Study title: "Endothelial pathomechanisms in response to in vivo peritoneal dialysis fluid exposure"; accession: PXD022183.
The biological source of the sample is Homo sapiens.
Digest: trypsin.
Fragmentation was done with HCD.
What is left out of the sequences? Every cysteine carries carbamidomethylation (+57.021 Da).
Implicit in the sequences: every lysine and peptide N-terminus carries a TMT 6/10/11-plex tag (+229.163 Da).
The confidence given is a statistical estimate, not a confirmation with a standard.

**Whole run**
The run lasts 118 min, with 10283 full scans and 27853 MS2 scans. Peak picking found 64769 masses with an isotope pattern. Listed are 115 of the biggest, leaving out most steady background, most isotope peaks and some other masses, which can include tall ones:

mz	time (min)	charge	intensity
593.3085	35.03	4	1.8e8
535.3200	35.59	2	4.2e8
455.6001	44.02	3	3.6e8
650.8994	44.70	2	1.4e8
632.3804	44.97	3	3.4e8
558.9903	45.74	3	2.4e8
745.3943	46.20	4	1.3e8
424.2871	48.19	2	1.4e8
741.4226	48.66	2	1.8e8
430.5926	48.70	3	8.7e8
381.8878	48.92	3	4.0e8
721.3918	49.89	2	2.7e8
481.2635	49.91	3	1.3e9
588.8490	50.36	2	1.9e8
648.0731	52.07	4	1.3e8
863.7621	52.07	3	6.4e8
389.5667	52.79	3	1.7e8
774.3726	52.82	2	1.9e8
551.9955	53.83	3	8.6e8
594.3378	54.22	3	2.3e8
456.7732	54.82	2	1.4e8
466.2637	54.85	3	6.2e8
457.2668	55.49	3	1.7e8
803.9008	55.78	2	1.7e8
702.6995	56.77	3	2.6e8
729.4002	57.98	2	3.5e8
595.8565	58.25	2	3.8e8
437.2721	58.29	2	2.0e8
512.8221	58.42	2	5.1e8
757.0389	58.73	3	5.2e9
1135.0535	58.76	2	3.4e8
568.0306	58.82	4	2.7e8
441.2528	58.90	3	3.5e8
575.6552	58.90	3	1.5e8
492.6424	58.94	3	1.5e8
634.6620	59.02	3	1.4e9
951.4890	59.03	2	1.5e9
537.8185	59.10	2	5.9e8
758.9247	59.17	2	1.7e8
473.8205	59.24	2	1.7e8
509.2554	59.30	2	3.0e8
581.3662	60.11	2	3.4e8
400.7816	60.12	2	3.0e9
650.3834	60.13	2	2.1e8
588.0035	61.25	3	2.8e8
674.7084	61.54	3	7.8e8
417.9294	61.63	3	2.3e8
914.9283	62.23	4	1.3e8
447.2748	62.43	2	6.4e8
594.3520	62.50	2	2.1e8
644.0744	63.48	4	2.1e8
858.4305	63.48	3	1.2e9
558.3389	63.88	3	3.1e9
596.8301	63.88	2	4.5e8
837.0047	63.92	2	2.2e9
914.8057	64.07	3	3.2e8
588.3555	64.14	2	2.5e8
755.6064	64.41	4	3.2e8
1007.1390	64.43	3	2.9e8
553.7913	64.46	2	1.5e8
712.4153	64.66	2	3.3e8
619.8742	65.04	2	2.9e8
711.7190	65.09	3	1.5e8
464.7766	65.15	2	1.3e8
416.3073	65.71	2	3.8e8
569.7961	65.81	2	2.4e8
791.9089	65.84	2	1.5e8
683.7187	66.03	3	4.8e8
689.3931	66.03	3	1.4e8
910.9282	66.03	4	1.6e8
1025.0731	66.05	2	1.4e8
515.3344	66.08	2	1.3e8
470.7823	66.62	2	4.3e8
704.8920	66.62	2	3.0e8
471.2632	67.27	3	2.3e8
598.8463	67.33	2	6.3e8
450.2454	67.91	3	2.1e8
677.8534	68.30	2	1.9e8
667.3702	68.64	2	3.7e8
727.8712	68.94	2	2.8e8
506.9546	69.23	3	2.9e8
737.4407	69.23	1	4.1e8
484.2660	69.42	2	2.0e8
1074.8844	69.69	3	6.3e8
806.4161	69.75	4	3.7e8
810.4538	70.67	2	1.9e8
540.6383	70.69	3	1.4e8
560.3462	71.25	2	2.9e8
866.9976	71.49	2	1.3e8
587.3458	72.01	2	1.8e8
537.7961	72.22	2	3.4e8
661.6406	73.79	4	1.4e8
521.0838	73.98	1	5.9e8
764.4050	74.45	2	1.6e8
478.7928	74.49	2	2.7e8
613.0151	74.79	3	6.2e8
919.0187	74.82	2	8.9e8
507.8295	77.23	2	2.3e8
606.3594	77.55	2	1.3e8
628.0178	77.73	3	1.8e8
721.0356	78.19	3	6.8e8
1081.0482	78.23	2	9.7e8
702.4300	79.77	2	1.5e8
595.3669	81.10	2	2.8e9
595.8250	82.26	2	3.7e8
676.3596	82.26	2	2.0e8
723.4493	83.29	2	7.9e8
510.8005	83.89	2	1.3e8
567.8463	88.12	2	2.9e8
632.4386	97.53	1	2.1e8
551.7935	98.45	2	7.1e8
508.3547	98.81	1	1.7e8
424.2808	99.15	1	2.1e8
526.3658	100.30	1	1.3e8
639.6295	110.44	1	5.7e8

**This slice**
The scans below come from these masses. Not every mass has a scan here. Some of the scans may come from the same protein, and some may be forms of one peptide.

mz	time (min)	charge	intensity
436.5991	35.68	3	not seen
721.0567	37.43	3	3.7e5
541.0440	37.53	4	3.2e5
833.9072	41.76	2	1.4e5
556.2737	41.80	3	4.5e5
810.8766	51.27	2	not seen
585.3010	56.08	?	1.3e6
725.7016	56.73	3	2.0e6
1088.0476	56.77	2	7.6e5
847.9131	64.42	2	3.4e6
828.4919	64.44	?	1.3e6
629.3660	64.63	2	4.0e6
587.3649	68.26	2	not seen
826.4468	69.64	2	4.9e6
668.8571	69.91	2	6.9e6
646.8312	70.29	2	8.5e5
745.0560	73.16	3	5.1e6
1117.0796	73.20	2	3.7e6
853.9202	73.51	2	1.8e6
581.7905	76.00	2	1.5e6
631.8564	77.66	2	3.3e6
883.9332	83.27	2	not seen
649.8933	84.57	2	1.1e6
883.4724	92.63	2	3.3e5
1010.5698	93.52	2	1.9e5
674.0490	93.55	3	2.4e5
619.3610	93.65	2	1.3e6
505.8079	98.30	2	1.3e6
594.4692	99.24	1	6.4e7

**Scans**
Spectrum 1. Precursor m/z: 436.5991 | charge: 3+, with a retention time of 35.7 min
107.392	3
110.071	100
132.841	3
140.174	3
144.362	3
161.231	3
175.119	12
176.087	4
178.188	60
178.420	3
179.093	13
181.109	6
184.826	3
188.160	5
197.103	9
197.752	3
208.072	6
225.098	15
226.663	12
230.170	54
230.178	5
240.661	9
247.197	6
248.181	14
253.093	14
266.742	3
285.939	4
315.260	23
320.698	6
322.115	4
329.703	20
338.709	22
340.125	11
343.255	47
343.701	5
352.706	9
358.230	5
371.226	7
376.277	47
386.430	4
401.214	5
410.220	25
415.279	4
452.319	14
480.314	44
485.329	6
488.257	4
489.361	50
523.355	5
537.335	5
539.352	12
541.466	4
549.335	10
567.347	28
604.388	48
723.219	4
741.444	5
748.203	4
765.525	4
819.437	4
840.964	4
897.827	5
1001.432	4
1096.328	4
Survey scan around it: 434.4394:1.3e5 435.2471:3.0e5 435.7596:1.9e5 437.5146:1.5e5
Annotation: 376.28 = y1, 489.36 = y2, 604.39 = y3, 741.44 = y4, 371.23 = y4^2+, 343.26 = b1, 480.31 = b2, 240.66 = b2^2+, 567.35 = b3, 352.71 = b4^2+, 819.44 = b5, 410.22 = b5^2+, 549.34 = b3-H2O, 343.70 = b4-H2O^2+, 401.21 = b5-H2O^2+, 315.26 = a1, 452.32 = a2, 539.35 = a3, 197.10 = int HS-CO, 225.10 = int HS, 253.09 = int HD, 322.12 = int SHD-H2O, 340.13 = int SHD, 110.07 = imm. H, 230.17 = whole tag
Candidate: LHSHDIK
Est. probability: 99%
Source protein: Stromal cell-derived factor 2-like protein 1 (SDF2L1, Q9HCN8)

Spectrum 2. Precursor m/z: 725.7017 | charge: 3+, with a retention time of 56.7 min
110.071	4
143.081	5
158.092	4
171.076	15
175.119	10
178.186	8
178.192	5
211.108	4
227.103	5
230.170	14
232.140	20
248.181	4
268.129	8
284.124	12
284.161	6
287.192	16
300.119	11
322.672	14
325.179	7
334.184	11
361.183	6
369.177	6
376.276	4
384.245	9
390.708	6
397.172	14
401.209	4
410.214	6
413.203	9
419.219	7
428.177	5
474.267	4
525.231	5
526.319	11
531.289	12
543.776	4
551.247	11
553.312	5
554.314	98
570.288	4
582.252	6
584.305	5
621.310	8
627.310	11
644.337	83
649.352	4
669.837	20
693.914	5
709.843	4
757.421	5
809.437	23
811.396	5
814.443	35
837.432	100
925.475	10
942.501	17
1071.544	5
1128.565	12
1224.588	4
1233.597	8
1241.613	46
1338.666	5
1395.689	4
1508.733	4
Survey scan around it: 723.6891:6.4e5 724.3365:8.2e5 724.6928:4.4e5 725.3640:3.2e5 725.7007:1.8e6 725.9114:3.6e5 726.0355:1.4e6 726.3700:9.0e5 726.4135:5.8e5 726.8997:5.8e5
Annotation: 175.12 = y1, 232.14 = y2, 361.18 = y3, 474.27 = y4, 531.29 = y5, 644.34 = y6, 322.67 = y6^2+, 757.42 = y7, 814.44 = y8, 942.50 = y9, 1071.54 = y10, 1128.57 = y11, 1241.61 = y12, 621.31 = y12^2+, 1338.67 = y13, 669.84 = y13^2+, 1395.69 = y14, 1508.73 = y15, 811.40 = y16^2+, 287.19 = b1, 384.25 = b2, 554.31 = b4, 837.43 = b7, 1233.60 = b11, 158.09 = y1-NH3, 627.31 = y6-NH3, 925.48 = y9-NH3, 1224.59 = y12-NH3, 649.35 = b5-H2O, 526.32 = a4, 809.44 = a7, 143.08 = int P(ox)G-CO, 171.08 = int P(ox)G, 211.11 = int PP(ox), 227.10 = int P(ox)P(ox), 268.13 = int PP(ox)G, 284.12 = int P(ox)GP(ox), 284.16 = int GLP(ox), 300.12 = int P(ox)GE, 397.17 = int P(ox)GP(ox)P(ox), 413.20 = int P(ox)GLE, 428.18 = int P(ox)GEQ, 525.23 = int PP(ox)GEQ, 551.25 = int PP(ox)GP(ox)P(ox)G, 582.25 = int PP(ox)GEQG, 230.17 = whole tag
Candidate: GPP(ox)GP(ox)P(ox)GPP(ox)GEQGLP(ox)GLEGR
Est. probability: 75%
Alternative assignments: another sequence or form (confidence 25%)
Source protein: Collagen alpha-3(V) chain (COL5A3, P25940), if the peptide is right

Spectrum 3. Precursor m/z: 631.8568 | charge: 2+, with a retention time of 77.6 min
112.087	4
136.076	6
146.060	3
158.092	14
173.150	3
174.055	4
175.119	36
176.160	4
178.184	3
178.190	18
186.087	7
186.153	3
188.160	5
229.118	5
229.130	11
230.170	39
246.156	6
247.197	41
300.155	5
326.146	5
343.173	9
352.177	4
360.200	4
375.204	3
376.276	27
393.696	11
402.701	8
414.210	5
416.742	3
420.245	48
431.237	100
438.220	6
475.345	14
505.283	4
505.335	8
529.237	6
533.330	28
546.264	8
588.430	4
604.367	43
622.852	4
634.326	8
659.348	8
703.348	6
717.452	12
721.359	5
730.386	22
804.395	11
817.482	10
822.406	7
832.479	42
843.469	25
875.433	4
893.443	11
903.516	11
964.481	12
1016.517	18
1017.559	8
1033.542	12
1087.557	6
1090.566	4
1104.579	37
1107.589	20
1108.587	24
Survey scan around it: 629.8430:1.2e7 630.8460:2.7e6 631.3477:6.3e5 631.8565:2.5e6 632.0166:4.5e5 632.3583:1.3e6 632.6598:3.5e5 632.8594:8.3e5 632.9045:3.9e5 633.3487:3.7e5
Annotation: 175.12 = y1, 246.16 = y2, 360.20 = y3, 431.24 = y4, 546.26 = y5, 659.35 = y6, 730.39 = y7, 843.47 = y8, 420.25 = b1, 533.33 = b2, 604.37 = b3, 717.45 = b4, 832.48 = b5, 903.52 = b6, 1017.56 = b7, 158.09 = y1-NH3, 229.13 = y2-NH3, 343.17 = y3-NH3, 414.21 = y4-NH3, 529.24 = y5-NH3, 505.34 = a2, 622.85 = precursor-H2O^2+, 186.09 = int AN, 229.12 = int ID, 300.16 = int AID, 112.09 = imm. R-NH3, 230.17 = whole tag
Candidate: W(kyn)LAIDANAR
Est. probability: 90%
Source protein: Importin subunit beta-1 (KPNB1, Q14974)

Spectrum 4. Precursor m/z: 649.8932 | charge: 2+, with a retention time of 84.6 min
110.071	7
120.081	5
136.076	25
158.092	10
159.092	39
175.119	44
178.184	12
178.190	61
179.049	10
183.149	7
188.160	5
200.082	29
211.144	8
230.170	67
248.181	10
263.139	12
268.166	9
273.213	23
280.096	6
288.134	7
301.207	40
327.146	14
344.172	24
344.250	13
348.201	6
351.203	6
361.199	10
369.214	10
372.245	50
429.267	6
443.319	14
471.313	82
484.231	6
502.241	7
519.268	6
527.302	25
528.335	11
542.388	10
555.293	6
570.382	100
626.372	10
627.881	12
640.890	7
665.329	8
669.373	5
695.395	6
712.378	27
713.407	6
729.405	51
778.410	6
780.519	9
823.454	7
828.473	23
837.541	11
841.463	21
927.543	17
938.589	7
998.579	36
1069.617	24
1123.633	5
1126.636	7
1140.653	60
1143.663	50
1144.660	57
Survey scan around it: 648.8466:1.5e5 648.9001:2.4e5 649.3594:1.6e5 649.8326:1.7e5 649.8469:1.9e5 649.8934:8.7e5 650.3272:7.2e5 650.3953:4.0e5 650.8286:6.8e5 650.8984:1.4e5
Annotation: 175.12 = y1, 361.20 = y2, 519.27 = y4, 729.41 = y6, 828.47 = y7, 927.54 = y8, 998.58 = y9, 301.21 = b1, 372.25 = b2, 471.31 = b3, 570.38 = b4, 780.52 = b6, 837.54 = b7, 938.59 = b8, 158.09 = y1-NH3, 344.17 = y2-NH3, 502.24 = y4-NH3, 712.38 = y6-NH3, 273.21 = a1, 344.25 = a2, 443.32 = a3, 542.39 = a4, 640.89 = precursor-H2O^2+, 183.15 = int PL-CO, 211.14 = int PL, 268.17 = int PLG, 288.13 = int TW, 369.21 = int PLGT, 555.29 = int PLGTW, 159.09 = imm. W, 230.17 = whole tag
Candidate: AAVVPLGTWR
Est. probability: 99%
Source protein: 3-beta-hydroxysteroid-Delta(8),Delta(7)-isomerase (EBP, Q15125)

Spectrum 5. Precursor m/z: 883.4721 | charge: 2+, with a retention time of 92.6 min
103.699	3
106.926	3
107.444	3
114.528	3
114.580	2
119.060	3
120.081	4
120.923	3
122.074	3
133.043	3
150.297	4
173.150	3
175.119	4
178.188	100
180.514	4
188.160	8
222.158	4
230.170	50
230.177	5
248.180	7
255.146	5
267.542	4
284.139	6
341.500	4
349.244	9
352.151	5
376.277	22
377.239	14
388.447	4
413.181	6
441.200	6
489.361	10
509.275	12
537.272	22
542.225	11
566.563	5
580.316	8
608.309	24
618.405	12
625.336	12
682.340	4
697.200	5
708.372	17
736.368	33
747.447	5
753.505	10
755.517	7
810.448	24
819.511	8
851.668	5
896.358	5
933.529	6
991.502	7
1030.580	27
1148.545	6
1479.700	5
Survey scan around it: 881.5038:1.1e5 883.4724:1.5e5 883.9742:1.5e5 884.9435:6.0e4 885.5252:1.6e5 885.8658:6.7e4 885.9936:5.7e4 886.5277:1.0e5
Annotation: 376.28 = y1, 489.36 = y2, 618.41 = y3, 747.45 = y4, 933.53 = y5, 1030.58 = y6, 377.24 = b1, 537.27 = b2, 608.31 = b3, 736.37 = b4, 1148.55 = b7, 349.24 = a1, 509.28 = a2, 580.32 = a3, 708.37 = a4, 413.18 = int PWE, 542.23 = int PWEE, 120.08 = imm. F, 133.04 = imm. C(cam), 230.17 = whole tag
Candidate: FCAQPWEEIK
Est. probability: 99%
Source protein: Ectonucleoside triphosphate diphosphohydrolase 1 (ENTPD1, P49961)

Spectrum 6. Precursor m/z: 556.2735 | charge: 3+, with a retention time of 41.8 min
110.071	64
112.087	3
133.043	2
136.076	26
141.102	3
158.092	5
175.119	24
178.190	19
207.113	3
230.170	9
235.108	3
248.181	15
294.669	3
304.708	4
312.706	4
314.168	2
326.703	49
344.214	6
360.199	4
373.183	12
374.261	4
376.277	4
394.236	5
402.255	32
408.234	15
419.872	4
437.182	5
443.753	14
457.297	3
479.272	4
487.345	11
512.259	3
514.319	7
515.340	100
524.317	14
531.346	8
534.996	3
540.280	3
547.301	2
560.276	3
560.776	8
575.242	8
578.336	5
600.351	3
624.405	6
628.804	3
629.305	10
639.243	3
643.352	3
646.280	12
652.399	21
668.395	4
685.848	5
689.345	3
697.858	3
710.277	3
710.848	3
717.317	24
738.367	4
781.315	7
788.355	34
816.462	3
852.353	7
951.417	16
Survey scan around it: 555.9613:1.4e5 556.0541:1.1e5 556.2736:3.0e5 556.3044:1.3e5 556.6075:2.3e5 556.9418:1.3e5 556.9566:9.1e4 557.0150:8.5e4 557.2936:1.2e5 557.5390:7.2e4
Annotation: 175.12 = y1, 437.18 = y3, 639.24 = y5, 710.28 = y6, 781.32 = y7, 852.35 = y8, 402.26 = b2, 515.34 = b3, 652.40 = b4, 326.70 = b4^2+, 408.23 = b5^2+, 443.75 = b6^2+, 479.27 = b7^2+, 158.09 = y1-NH3, 373.18 = y3-CH4SO, 575.24 = y5-CH4SO, 646.28 = y6-CH4SO, 717.32 = y7-CH4SO, 788.36 = y8-CH4SO, 951.42 = y9-CH4SO, 374.26 = a2, 487.35 = a3, 624.41 = a4, 207.11 = int YA-CO, 235.11 = int YA, 110.07 = imm. H, 112.09 = imm. R-NH3, 136.08 = imm. Y, 230.17 = whole tag
Candidate: TALHYAAASDM(ox)DR
Est. probability: 99%
Source protein: Serine/threonine-protein phosphatase 6 regulatory ankyrin repeat subunit B (ANKRD44, Q8N8A2)

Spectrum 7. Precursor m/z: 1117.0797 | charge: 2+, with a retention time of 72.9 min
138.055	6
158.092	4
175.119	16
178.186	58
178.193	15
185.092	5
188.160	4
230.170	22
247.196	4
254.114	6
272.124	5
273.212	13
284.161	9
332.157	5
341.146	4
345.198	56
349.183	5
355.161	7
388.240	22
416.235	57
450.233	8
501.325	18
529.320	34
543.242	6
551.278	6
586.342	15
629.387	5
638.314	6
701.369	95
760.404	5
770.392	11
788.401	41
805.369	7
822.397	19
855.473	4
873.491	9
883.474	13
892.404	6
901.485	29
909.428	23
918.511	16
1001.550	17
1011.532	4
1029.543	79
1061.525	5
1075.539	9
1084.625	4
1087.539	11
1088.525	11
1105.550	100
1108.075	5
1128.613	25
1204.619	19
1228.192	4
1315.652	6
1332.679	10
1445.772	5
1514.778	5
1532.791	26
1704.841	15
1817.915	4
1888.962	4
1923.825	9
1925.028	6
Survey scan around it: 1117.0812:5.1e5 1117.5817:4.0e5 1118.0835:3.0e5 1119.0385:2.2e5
Annotation: 175.12 = y1, 349.18 = y3, 450.23 = y4, 551.28 = y5, 638.31 = y6, 822.40 = y8, 909.43 = y9, 1105.55 = y11, 1204.62 = y12, 1332.68 = y13, 1445.77 = y14, 1532.79 = y15, 1704.84 = y17, 1817.92 = y18, 1888.96 = y19, 345.20 = b1, 416.24 = b2, 529.32 = b3, 586.34 = b4, 701.37 = b5, 788.40 = b6, 901.49 = b7, 1029.54 = b8, 1128.61 = b9, 158.09 = y1-NH3, 332.16 = y3-NH3, 805.37 = y8-NH3, 892.40 = y9-NH3, 1087.54 = y11-H2O, 1088.53 = y11-NH3, 1315.65 = y13-NH3, 1514.78 = y15-H2O, 770.39 = b6-H2O, 883.47 = b7-H2O, 1011.53 = b8-H2O, 388.24 = a2, 501.33 = a3, 760.40 = a6, 873.49 = a7, 1001.55 = a8, 1108.08 = precursor-H2O^2+, 185.09 = int SP, 254.11 = int SPS-H2O, 272.12 = int SPS, 284.16 = int PVS, 230.17 = whole tag
Candidate: DALGDSLQVPVSPSSTTSSR
Est. probability: 99%
Source protein: PALM2-AKAP2 fusion protein (PALM2AKAP2, Q9Y2D5)

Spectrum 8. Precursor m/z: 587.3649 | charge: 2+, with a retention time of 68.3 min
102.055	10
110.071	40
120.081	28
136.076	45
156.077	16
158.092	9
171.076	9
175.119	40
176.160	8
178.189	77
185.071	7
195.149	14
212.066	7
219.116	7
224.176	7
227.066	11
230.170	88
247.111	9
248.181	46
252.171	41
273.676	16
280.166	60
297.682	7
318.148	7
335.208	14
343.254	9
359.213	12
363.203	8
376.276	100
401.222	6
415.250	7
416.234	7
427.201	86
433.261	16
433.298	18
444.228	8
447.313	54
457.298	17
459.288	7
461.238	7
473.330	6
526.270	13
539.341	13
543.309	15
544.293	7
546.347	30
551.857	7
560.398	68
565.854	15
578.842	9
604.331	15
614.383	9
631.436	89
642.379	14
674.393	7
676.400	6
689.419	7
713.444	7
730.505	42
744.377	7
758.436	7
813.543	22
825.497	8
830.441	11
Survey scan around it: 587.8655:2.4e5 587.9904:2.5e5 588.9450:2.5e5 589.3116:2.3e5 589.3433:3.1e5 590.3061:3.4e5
Annotation: none made
Candidate: unknown

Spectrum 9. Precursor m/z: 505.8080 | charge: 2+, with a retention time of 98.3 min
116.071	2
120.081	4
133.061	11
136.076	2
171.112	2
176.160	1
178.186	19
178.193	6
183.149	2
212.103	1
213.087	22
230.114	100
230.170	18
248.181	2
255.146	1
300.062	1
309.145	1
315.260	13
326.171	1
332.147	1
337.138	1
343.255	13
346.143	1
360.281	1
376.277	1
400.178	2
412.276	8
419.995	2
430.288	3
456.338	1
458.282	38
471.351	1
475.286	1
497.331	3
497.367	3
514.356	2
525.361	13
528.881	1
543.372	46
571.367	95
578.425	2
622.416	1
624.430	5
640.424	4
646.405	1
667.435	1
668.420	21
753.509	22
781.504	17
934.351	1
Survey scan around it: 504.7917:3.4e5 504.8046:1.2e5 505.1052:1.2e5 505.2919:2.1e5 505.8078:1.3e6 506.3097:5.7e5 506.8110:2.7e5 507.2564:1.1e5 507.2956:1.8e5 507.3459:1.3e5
Annotation: 116.07 = y1, 230.11 = y2, 343.26 = b1, 458.28 = b2, 571.37 = b3, 668.42 = b4, 781.50 = b5, 212.10 = y2-H2O, 213.09 = y2-NH3, 326.17 = y3-NH3, 315.26 = a1, 430.29 = a2, 543.37 = a3, 640.42 = a4, 753.51 = a5, 230.17 = whole tag
Candidate: IDIPINP
Est. probability: 65%
Alternative assignments: IDIIPNP (confidence 10%); another sequence or form (confidence 25%)
These differ by one swap of neighbours.

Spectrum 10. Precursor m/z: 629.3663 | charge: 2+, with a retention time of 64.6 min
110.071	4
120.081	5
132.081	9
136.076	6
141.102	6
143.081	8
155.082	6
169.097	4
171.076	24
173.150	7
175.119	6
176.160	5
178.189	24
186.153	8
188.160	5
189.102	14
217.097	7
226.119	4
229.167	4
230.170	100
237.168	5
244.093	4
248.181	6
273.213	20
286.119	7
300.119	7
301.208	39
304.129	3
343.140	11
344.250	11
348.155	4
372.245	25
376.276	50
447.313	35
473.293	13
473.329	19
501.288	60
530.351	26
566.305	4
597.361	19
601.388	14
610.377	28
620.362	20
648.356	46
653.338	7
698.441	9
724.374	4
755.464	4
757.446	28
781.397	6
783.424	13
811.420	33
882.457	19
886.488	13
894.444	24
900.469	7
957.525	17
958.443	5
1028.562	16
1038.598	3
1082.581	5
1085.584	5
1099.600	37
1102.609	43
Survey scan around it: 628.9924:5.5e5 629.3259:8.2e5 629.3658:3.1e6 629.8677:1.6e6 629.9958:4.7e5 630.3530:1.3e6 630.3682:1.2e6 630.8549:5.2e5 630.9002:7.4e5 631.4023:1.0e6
Annotation: 376.28 = y1, 447.31 = y2, 610.38 = y3, 757.45 = y4, 886.49 = y5, 957.53 = y6, 301.21 = b1, 372.25 = b2, 501.29 = b3, 648.36 = b4, 811.42 = b5, 882.46 = b6, 273.21 = a1, 344.25 = a2, 473.29 = a3, 783.42 = a5, 620.36 = precursor-H2O^2+, 348.16 = int AEF, 120.08 = imm. F, 136.08 = imm. Y, 230.17 = whole tag
Candidate: AAEFYAK
Est. probability: 99%
Source protein: 1-acyl-sn-glycerol-3-phosphate acyltransferase beta (AGPAT2, O15120)

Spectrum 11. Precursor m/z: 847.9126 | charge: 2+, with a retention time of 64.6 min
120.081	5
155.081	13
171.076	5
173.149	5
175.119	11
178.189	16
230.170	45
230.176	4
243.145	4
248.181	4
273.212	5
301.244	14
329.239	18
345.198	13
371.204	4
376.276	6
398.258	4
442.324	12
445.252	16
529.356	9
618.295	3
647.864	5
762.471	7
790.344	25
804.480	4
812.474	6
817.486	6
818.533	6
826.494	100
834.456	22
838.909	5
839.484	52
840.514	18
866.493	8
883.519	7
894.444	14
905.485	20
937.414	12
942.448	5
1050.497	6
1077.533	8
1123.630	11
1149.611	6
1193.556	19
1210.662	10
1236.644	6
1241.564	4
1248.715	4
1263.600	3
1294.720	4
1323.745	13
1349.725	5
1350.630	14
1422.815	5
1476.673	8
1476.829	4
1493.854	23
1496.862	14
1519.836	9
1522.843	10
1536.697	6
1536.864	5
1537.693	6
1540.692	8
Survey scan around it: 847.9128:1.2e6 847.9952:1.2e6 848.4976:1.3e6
Annotation: 175.12 = y1, 445.25 = y5, 905.49 = y9, 1077.53 = y11, 1263.60 = y13, 1350.63 = y14, 345.20 = b1, 618.30 = b4, 790.34 = b6, 937.41 = b7, 1050.50 = b8, 371.20 = y4-NH3, 838.91 = precursor-H2O^2+, 120.08 = imm. F, 230.17 = whole tag
Candidate: DSGEGDFLAEGGGVR
Est. probability: 99%
Source protein: Fibrinogen alpha chain (FGA, P02671)

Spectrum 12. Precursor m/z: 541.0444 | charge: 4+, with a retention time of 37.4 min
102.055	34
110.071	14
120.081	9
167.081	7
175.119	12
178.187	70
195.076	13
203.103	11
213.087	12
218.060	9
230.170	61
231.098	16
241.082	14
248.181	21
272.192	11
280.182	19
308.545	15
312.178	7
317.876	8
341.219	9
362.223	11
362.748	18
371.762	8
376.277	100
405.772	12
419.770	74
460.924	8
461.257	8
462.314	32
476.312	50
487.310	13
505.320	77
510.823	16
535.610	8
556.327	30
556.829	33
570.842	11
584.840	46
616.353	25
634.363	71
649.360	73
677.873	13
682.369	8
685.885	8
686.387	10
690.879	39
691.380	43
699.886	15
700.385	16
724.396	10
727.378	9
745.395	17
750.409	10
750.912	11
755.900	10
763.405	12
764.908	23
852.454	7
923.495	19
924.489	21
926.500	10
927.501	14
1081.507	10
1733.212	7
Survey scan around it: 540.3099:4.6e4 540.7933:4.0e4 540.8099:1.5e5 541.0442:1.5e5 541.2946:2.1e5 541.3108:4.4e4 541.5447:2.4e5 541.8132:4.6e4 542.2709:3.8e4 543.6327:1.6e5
Annotation: 376.28 = y1, 505.32 = y2, 634.36 = y3, 763.41 = y4, 362.75 = b2^2+, 419.77 = b3^2+, 280.18 = b3^3+, 476.31 = b4^2+, 317.88 = b4^3+, 556.33 = b5^2+, 584.84 = b6^2+, 649.36 = b7^2+, 699.89 = b8^2+, 487.31 = y2-H2O, 616.35 = y3-H2O, 745.40 = y4-H2O, 690.88 = b8-H2O^2+, 755.90 = b9-NH3^2+, 203.10 = int ET-CO, 213.09 = int ET-H2O, 218.06 = int CG, 231.10 = int ET, 102.06 = imm. E, 110.07 = imm. H, 230.17 = whole tag, 556.83 = b5^2+ iso1, 691.38 = b8-H2O^2+ iso1, 700.39 = b8^2+ iso1
Candidate: KHNLCGETEEEK
Est. probability: 99%
Source protein: Glutathione S-transferase Mu 5 (GSTM5, P46439) (or a close relative)

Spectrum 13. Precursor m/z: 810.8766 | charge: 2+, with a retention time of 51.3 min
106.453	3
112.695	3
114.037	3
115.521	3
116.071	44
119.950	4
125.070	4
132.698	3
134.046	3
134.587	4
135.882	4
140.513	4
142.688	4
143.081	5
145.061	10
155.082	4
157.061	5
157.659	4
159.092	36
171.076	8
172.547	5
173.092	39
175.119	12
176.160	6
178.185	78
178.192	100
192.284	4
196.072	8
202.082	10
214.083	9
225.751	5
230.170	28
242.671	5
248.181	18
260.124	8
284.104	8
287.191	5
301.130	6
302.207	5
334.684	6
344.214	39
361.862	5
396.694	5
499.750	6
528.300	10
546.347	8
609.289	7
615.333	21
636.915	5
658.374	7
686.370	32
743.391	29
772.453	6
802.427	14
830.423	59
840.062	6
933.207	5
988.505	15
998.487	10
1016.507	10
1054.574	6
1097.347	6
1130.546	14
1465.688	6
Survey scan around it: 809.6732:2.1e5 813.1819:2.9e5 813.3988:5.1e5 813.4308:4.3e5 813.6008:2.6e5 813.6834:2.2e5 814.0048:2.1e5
Annotation: 116.07 = y1, 173.09 = y2, 260.12 = y3, 344.21 = b1, 528.30 = b3, 615.33 = b4, 686.37 = b5, 743.39 = b6, 830.42 = b7, 1016.51 = b8, 1130.55 = b9, 155.08 = y2-H2O, 998.49 = b8-H2O, 658.37 = a5, 802.43 = a7, 988.51 = a8, 145.06 = int GS, 202.08 = int NS, 301.13 = int WN, 159.09 = imm. W, 230.17 = whole tag
Candidate: NPSSAGSWNSGSSGP
Est. probability: 99%
Source protein: Fibrinogen alpha chain (FGA, P02671)

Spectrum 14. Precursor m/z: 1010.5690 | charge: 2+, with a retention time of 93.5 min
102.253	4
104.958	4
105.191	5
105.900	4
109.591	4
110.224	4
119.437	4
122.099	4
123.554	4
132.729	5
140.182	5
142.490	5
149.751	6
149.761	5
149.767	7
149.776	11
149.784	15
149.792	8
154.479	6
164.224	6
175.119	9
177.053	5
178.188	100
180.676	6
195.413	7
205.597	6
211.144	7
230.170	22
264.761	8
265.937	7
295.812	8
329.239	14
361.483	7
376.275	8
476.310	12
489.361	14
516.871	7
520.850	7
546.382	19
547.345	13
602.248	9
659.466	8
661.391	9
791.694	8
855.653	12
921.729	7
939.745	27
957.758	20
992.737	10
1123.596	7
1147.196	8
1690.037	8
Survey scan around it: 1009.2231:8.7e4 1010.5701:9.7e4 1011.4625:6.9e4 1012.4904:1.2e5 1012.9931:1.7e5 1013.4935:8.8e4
Annotation: 376.28 = y1, 489.36 = y2, 546.38 = y3, 659.47 = y4, 329.24 = b1, 476.31 = b2, 547.35 = b3, 661.39 = b4, 230.17 = whole tag
Candidate: VFANAPDSACVIGLK
Est. probability: 95%
Source protein: ATP-dependent 6-phosphofructokinase, liver type (PFKL, P17858)

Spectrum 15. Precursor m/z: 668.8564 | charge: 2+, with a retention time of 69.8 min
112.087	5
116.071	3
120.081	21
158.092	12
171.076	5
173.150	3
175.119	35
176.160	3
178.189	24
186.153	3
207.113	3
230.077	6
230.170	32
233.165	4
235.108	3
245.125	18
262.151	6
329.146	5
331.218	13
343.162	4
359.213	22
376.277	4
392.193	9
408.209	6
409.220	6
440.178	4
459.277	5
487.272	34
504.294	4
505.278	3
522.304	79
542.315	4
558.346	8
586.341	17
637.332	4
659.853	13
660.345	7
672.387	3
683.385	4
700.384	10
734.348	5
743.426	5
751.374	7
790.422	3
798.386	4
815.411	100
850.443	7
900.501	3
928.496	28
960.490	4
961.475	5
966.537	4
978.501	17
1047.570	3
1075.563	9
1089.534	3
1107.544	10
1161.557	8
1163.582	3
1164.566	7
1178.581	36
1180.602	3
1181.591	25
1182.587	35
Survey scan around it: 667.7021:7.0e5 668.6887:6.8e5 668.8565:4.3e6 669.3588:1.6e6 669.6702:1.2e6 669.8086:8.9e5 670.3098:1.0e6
Annotation: 175.12 = y1, 262.15 = y2, 409.22 = y3, 522.30 = y4, 637.33 = y5, 751.37 = y6, 850.44 = y7, 978.50 = y8, 359.21 = b1, 487.27 = b2, 586.34 = b3, 700.38 = b4, 815.41 = b5, 928.50 = b6, 1075.56 = b7, 158.09 = y1-NH3, 245.13 = y2-NH3, 392.19 = y3-NH3, 504.29 = y4-H2O, 505.28 = y4-NH3, 734.35 = y6-NH3, 960.49 = y8-H2O, 961.48 = y8-NH3, 798.39 = b5-NH3, 331.22 = a1, 459.28 = a2, 558.35 = a3, 672.39 = a4, 900.50 = a6, 1047.57 = a7, 659.85 = precursor-H2O^2+, 660.35 = precursor-NH3^2+, 207.11 = int FS-CO, 230.08 = int ND, 235.11 = int FS, 329.15 = int VND, 343.16 = int NDL, 112.09 = imm. R-NH3, 120.08 = imm. F, 230.17 = whole tag
Candidate: EQVNDLFSR
Est. probability: 99%
Source protein: General transcription factor II-I (GTF2I, P78347) (or a close relative)

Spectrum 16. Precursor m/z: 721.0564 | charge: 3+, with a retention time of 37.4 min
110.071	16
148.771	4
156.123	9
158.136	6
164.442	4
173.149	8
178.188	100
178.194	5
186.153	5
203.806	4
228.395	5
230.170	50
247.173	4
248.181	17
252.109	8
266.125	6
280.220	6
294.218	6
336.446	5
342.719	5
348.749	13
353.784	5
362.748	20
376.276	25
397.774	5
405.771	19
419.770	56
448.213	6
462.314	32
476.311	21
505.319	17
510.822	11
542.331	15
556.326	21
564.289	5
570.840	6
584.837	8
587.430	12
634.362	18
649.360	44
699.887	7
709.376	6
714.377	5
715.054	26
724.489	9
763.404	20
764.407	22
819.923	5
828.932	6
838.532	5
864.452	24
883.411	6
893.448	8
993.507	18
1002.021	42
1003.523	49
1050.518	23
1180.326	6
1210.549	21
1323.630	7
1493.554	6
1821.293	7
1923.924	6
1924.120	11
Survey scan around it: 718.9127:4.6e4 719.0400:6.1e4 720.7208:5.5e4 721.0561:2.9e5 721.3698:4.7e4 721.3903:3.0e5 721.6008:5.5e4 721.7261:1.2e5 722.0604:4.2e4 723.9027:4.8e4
The same neutral mass as scan 12, in a different charge state and at about the same time. The peaks in common include that scan's b5^2+, b6^2+, b7^2+, b8^2+, y1, y2, y3 and y4.
Annotation: 376.28 = y1, 505.32 = y2, 634.36 = y3, 763.40 = y4, 864.45 = y5, 1050.52 = y7, 1210.55 = y8, 1323.63 = y9, 587.43 = b1, 294.22 = b1^2+, 724.49 = b2, 362.75 = b2^2+, 838.53 = b3, 419.77 = b3^2+, 476.31 = b4^2+, 556.33 = b5^2+, 584.84 = b6^2+, 649.36 = b7^2+, 699.89 = b8^2+, 764.41 = b9^2+, 828.93 = b10^2+, 893.45 = b11^2+, 819.92 = b10-H2O^2+, 715.05 = precursor-H2O^3+, 252.11 = int HN, 110.07 = imm. H, 230.17 = whole tag
Candidate: KHNLCGETEEEK
Est. probability: 99%
Source protein: Glutathione S-transferase Mu 5 (GSTM5, P46439) (or a close relative)

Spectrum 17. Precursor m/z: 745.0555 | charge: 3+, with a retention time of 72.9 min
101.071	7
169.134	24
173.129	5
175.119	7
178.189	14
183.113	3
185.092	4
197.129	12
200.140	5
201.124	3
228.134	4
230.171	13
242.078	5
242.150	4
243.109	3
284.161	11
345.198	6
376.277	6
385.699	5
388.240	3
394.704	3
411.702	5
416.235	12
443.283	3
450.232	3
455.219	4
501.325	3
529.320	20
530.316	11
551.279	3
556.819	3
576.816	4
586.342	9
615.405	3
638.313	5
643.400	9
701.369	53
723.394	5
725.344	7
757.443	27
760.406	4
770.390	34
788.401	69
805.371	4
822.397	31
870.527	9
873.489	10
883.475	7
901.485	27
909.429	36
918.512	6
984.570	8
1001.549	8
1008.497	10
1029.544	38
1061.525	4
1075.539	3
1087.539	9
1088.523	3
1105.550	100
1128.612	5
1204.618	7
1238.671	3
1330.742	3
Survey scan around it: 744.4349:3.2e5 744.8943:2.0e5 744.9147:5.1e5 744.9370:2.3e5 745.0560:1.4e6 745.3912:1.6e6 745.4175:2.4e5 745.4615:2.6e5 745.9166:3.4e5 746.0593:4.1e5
Same neutral mass as scan 7, in a different charge state and at about the same time. The peaks in common include that scan's y1, y4, y5, y6, y8, y9, y11 and y12.
Annotation: 175.12 = y1, 450.23 = y4, 551.28 = y5, 638.31 = y6, 725.34 = y7, 822.40 = y8, 411.70 = y8^2+, 909.43 = y9, 455.22 = y9^2+, 1008.50 = y10, 1105.55 = y11, 1204.62 = y12, 345.20 = b1, 416.24 = b2, 529.32 = b3, 586.34 = b4, 701.37 = b5, 788.40 = b6, 901.49 = b7, 1029.54 = b8, 1128.61 = b9, 805.37 = y8-NH3, 1087.54 = y11-H2O, 1088.52 = y11-NH3, 770.39 = b6-H2O, 883.48 = b7-H2O, 388.24 = a2, 501.33 = a3, 760.41 = a6, 873.49 = a7, 1001.55 = a8, 169.13 = int VP-CO, 173.13 = int SL-CO, 183.11 = int SL-H2O, 185.09 = int SP, 197.13 = int VP, 200.14 = int QV-CO, 201.12 = int SL, 228.13 = int QV, 242.15 = int LQ, 284.16 = int PVS, 101.07 = imm. Q, 230.17 = whole tag
Candidate: DALGDSLQVPVSPSSTTSSR
Est. probability: 99%
Source protein: PALM2-AKAP2 fusion protein (PALM2AKAP2, Q9Y2D5)

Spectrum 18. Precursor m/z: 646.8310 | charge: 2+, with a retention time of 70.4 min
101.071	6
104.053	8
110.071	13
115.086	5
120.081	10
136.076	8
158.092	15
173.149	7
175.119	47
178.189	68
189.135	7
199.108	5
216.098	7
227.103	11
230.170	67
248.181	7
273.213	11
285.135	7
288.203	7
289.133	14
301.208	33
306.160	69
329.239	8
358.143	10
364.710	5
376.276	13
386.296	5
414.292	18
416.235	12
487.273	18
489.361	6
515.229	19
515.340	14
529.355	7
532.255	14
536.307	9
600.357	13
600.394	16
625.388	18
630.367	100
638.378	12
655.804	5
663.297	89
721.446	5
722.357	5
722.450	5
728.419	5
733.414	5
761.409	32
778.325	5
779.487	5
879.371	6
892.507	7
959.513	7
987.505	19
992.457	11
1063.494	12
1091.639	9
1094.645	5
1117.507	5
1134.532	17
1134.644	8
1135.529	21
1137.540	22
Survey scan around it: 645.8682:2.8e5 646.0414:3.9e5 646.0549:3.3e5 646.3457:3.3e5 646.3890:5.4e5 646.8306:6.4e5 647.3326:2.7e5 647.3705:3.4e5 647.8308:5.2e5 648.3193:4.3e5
Annotation: 175.12 = y1, 306.16 = y2, 532.26 = y4, 663.30 = y5, 778.33 = y6, 879.37 = y7, 992.46 = y8, 301.21 = b1, 414.29 = b2, 515.34 = b3, 630.37 = b4, 761.41 = b5, 987.51 = b7, 158.09 = y1-NH3, 289.13 = y2-NH3, 515.23 = y4-NH3, 273.21 = a1, 386.30 = a2, 733.41 = a5, 959.51 = a7, 199.11 = int PQ(deam)-CO, 227.10 = int PQ(deam), 358.14 = int MPQ(deam), 104.05 = imm. M, 230.17 = whole tag
Candidate: ALTDMPQ(deam)MR
Est. probability: 98%
Source protein: Fibrinogen alpha chain (FGA, P02671)

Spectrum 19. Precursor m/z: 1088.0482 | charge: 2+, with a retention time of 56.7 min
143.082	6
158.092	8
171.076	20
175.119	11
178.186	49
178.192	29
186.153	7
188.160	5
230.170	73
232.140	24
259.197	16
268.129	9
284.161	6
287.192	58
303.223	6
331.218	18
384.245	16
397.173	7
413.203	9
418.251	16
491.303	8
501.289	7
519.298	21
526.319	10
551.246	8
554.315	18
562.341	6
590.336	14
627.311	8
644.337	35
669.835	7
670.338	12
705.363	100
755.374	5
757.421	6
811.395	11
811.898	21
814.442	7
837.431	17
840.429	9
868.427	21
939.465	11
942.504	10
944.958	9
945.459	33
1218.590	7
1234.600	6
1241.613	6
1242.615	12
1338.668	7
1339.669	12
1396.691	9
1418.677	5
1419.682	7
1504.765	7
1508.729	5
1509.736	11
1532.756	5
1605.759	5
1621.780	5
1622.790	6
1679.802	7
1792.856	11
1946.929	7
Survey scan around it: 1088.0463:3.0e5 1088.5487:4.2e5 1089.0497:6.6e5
Annotation: 175.12 = y1, 232.14 = y2, 644.34 = y6, 757.42 = y7, 814.44 = y8, 942.50 = y9, 1241.61 = y12, 1338.67 = y13, 669.84 = y13^2+, 1508.73 = y15, 1621.78 = y16, 811.40 = y16^2+, 944.96 = y19^2+, 287.19 = b1, 384.25 = b2, 554.32 = b4, 837.43 = b7, 1418.68 = b13, 158.09 = y1-NH3, 627.31 = y6-NH3, 259.20 = a1, 526.32 = a4, 268.13 = int PP(ox)G, 284.16 = int GLP(ox), 397.17 = int P(ox)GP(ox)P(ox), 413.20 = int P(ox)GLE, 551.25 = int PP(ox)GP(ox)P(ox)G, 230.17 = whole tag, 811.90 = y16^2+ iso1, 1419.68 = b13 iso1, 1622.79 = y16 iso1
Candidate: GPP(ox)GP(ox)P(ox)GPP(ox)GEQGLP(ox)GLEGR
Est. probability: 70%
Alternative assignments: another sequence or form (confidence 30%)
Source protein: Collagen alpha-3(V) chain (COL5A3, P25940), if the peptide is right

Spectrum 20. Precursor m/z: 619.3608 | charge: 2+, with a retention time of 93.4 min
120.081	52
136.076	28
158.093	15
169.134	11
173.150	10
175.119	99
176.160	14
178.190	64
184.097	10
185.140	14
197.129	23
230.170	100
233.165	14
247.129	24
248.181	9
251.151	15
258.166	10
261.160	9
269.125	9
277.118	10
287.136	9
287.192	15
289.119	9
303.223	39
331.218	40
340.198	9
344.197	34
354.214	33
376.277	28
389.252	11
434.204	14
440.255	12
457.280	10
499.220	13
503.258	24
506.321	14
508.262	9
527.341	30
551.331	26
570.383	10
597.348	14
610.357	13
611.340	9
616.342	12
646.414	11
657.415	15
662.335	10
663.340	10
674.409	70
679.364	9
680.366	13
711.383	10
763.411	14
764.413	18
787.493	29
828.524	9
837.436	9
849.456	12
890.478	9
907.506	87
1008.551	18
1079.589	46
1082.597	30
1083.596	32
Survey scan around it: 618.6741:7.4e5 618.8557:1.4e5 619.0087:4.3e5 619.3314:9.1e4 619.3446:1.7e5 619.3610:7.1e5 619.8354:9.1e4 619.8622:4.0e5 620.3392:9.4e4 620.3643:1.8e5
Annotation: 175.12 = y1, 711.38 = y5, 907.51 = y7, 331.22 = b1, 527.34 = b3, 674.41 = b4, 787.49 = b5, 158.09 = y1-NH3, 287.14 = y2-NH3, 434.20 = y3-NH3, 890.48 = y7-NH3, 303.22 = a1, 646.41 = a4, 610.36 = precursor-H2O^2+, 344.20 = int PVF, 457.28 = int PVFI, 120.08 = imm. F, 230.17 = whole tag
Candidate: TPVFIFER
Est. probability: 98%
Source protein: E3 ubiquitin-protein ligase UBR4 (UBR4, Q5T4S7)

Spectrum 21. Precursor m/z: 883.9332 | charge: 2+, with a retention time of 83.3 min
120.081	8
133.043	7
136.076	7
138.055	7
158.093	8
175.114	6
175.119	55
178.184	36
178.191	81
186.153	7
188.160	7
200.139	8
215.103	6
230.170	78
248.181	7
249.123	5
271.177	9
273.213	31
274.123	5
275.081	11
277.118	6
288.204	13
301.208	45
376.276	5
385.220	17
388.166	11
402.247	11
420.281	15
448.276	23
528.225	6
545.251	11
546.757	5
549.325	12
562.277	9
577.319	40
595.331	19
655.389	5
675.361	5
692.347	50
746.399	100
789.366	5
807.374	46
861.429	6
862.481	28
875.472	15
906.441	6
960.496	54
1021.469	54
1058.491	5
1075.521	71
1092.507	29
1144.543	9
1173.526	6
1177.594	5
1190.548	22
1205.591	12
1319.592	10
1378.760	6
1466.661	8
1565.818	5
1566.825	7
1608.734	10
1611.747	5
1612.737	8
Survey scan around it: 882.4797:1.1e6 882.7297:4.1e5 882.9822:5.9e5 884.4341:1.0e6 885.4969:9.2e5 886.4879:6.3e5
Annotation: 175.12 = y1, 288.20 = y2, 402.25 = y3, 562.28 = y4, 675.36 = y5, 746.40 = y6, 861.43 = y7, 960.50 = y8, 1075.52 = y9, 1190.55 = y10, 1319.59 = y11, 1466.66 = y12, 301.21 = b1, 448.28 = b2, 577.32 = b3, 692.35 = b4, 807.37 = b5, 906.44 = b6, 1021.47 = b7, 1092.51 = b8, 1205.59 = b9, 158.09 = y1-NH3, 271.18 = y2-NH3, 385.22 = y3-NH3, 545.25 = y4-NH3, 1058.49 = y9-NH3, 1173.53 = y10-NH3, 789.37 = b5-H2O, 273.21 = a1, 420.28 = a2, 549.33 = a3, 1177.59 = a9, 215.10 = int DV, 249.12 = int FE-CO, 274.12 = int LC, 275.08 = int CN, 277.12 = int FE, 388.17 = int LCN, 120.08 = imm. F, 133.04 = imm. C(cam), 230.17 = whole tag
Candidate: AFEN(deam)DVDALCNLR
Est. probability: 99%
Source protein: Propionyl-CoA carboxylase beta chain, mitochondrial (PCCB, P05166)

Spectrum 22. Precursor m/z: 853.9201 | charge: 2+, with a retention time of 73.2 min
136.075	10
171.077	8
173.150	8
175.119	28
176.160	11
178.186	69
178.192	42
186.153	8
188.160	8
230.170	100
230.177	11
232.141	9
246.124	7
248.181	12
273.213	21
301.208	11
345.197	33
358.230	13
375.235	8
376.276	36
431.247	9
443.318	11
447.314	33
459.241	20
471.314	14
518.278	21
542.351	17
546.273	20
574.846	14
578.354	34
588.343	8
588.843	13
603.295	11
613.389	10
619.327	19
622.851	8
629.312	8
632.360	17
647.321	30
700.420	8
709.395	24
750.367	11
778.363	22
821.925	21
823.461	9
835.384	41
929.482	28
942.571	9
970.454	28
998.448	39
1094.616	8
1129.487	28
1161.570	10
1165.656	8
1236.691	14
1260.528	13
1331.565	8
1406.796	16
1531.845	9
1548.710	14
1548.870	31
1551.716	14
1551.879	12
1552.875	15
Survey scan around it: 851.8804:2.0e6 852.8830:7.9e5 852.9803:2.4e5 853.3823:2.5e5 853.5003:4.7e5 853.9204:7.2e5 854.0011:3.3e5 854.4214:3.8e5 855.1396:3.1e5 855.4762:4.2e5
Annotation: 376.28 = y1, 447.31 = y2, 578.35 = y3, 709.40 = y4, 929.48 = y6, 1161.57 = y8, 345.20 = b1, 459.24 = b2, 546.27 = b3, 647.32 = b4, 778.36 = b5, 835.38 = b6, 998.45 = b7, 1129.49 = b8, 1260.53 = b9, 1331.57 = b10, 629.31 = b4-H2O, 431.25 = a2, 518.28 = a3, 619.33 = a4, 750.37 = a5, 970.45 = a7, 136.08 = imm. Y, 230.17 = whole tag
Candidate: DNSTMGYMMAK
Est. probability: 99%
Source protein: Heat shock protein HSP 90-beta (HSP90AB1, P08238) (or a close relative)
Probably mixed in: AGLAASLAGPHSIVGR, charge 2, m/z 853.50; its peaks: 175.12 = y1, 232.14 = y2, 358.23 = b2, 471.31 = b3, 542.35 = b4, 613.39 = b5, 700.42 = b6

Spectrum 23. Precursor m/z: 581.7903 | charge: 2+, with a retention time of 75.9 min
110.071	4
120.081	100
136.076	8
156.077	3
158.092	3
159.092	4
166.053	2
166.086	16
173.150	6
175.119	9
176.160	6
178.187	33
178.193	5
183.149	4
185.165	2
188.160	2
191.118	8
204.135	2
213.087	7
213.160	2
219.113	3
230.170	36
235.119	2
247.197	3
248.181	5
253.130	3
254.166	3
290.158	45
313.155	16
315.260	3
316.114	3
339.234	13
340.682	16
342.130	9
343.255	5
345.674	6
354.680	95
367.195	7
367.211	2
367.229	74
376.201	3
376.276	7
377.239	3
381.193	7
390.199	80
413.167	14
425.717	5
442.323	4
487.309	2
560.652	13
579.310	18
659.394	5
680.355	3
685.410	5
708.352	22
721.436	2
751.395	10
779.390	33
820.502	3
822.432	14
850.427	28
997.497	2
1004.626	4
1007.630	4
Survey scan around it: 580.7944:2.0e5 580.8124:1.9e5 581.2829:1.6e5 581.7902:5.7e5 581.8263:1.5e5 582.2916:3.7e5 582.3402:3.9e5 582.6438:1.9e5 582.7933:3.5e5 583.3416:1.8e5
Annotation: 166.09 = y1, 313.16 = y2, 367.23 = b1, 579.31 = b3, 708.35 = b4, 354.68 = b4^2+, 779.39 = b5, 390.20 = b5^2+, 850.43 = b6, 425.72 = b6^2+, 997.50 = b7, 345.67 = b4-H2O^2+, 381.19 = b5-H2O^2+, 339.23 = a1, 680.36 = a4, 751.40 = a5, 822.43 = a6, 191.12 = int AF-CO, 213.09 = int PD, 219.11 = int AF, 316.11 = int DEA, 342.13 = int PDE, 413.17 = int PDEA, 110.07 = imm. H, 120.08 = imm. F, 230.17 = whole tag
Candidate: HPDEAAFF
Est. probability: 98%
Source protein: Fibrinogen alpha chain (FGA, P02671)

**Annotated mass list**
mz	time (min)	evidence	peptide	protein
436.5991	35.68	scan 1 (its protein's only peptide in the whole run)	LHSHDIK	SDF2L1 (rests on one peptide)
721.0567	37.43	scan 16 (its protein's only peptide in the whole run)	KHNLCGETEEEK	GSTM5 (or a close relative) (rests on one peptide)
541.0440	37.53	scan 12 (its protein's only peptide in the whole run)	KHNLCGETEEEK	GSTM5 (or a close relative) (rests on one peptide)
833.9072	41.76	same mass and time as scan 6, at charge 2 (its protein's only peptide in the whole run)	TALHYAAASDM(ox)DR	ANKRD44 (rests on one peptide)
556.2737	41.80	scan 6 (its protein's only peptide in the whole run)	TALHYAAASDM(ox)DR	ANKRD44 (rests on one peptide)
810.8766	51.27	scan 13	NPSSAGSWNSGSSGP	FGA
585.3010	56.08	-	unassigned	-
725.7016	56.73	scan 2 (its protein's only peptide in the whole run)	GPP(ox)GP(ox)P(ox)GPP(ox)GEQGLP(ox)GLEGR (uncertain)	COL5A3, if the peptide is right (rests on one peptide)
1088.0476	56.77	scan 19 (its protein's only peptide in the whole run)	GPP(ox)GP(ox)P(ox)GPP(ox)GEQGLP(ox)GLEGR (uncertain)	COL5A3, if the peptide is right (rests on one peptide)
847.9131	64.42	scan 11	DSGEGDFLAEGGGVR	FGA
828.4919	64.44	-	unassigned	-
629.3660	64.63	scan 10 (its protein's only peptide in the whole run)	AAEFYAK	AGPAT2 (rests on one peptide)
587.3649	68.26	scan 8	unassigned	-
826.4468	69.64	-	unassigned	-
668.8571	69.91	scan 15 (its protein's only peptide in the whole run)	EQVNDLFSR	GTF2I (or a close relative) (rests on one peptide)
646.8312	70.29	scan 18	ALTDMPQ(deam)MR	FGA
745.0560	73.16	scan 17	DALGDSLQVPVSPSSTTSSR	PALM2AKAP2
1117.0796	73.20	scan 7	DALGDSLQVPVSPSSTTSSR	PALM2AKAP2
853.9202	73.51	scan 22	DNSTMGYMMAK	HSP90AB1 (or a close relative)
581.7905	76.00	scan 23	HPDEAAFF	FGA
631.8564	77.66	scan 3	W(kyn)LAIDANAR	KPNB1
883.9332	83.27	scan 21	AFEN(deam)DVDALCNLR	PCCB
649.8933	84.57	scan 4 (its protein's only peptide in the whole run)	AAVVPLGTWR	EBP (rests on one peptide)
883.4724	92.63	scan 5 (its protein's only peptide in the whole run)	FCAQPWEEIK	ENTPD1 (rests on one peptide)
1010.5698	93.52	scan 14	VFANAPDSACVIGLK	PFKL
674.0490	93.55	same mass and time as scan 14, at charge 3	VFANAPDSACVIGLK	PFKL
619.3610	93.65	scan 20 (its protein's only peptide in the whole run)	TPVFIFER	UBR4 (rests on one peptide)
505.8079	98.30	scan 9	IDIPINP (uncertain)	-
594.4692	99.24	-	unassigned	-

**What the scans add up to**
- Scans 11, 13, 18 and 23: 4 peptides of Fibrinogen alpha chain (FGA, P02671). These scans cover residues 21-35, 250-258, 288-302 and 513-520 of its 866 residues.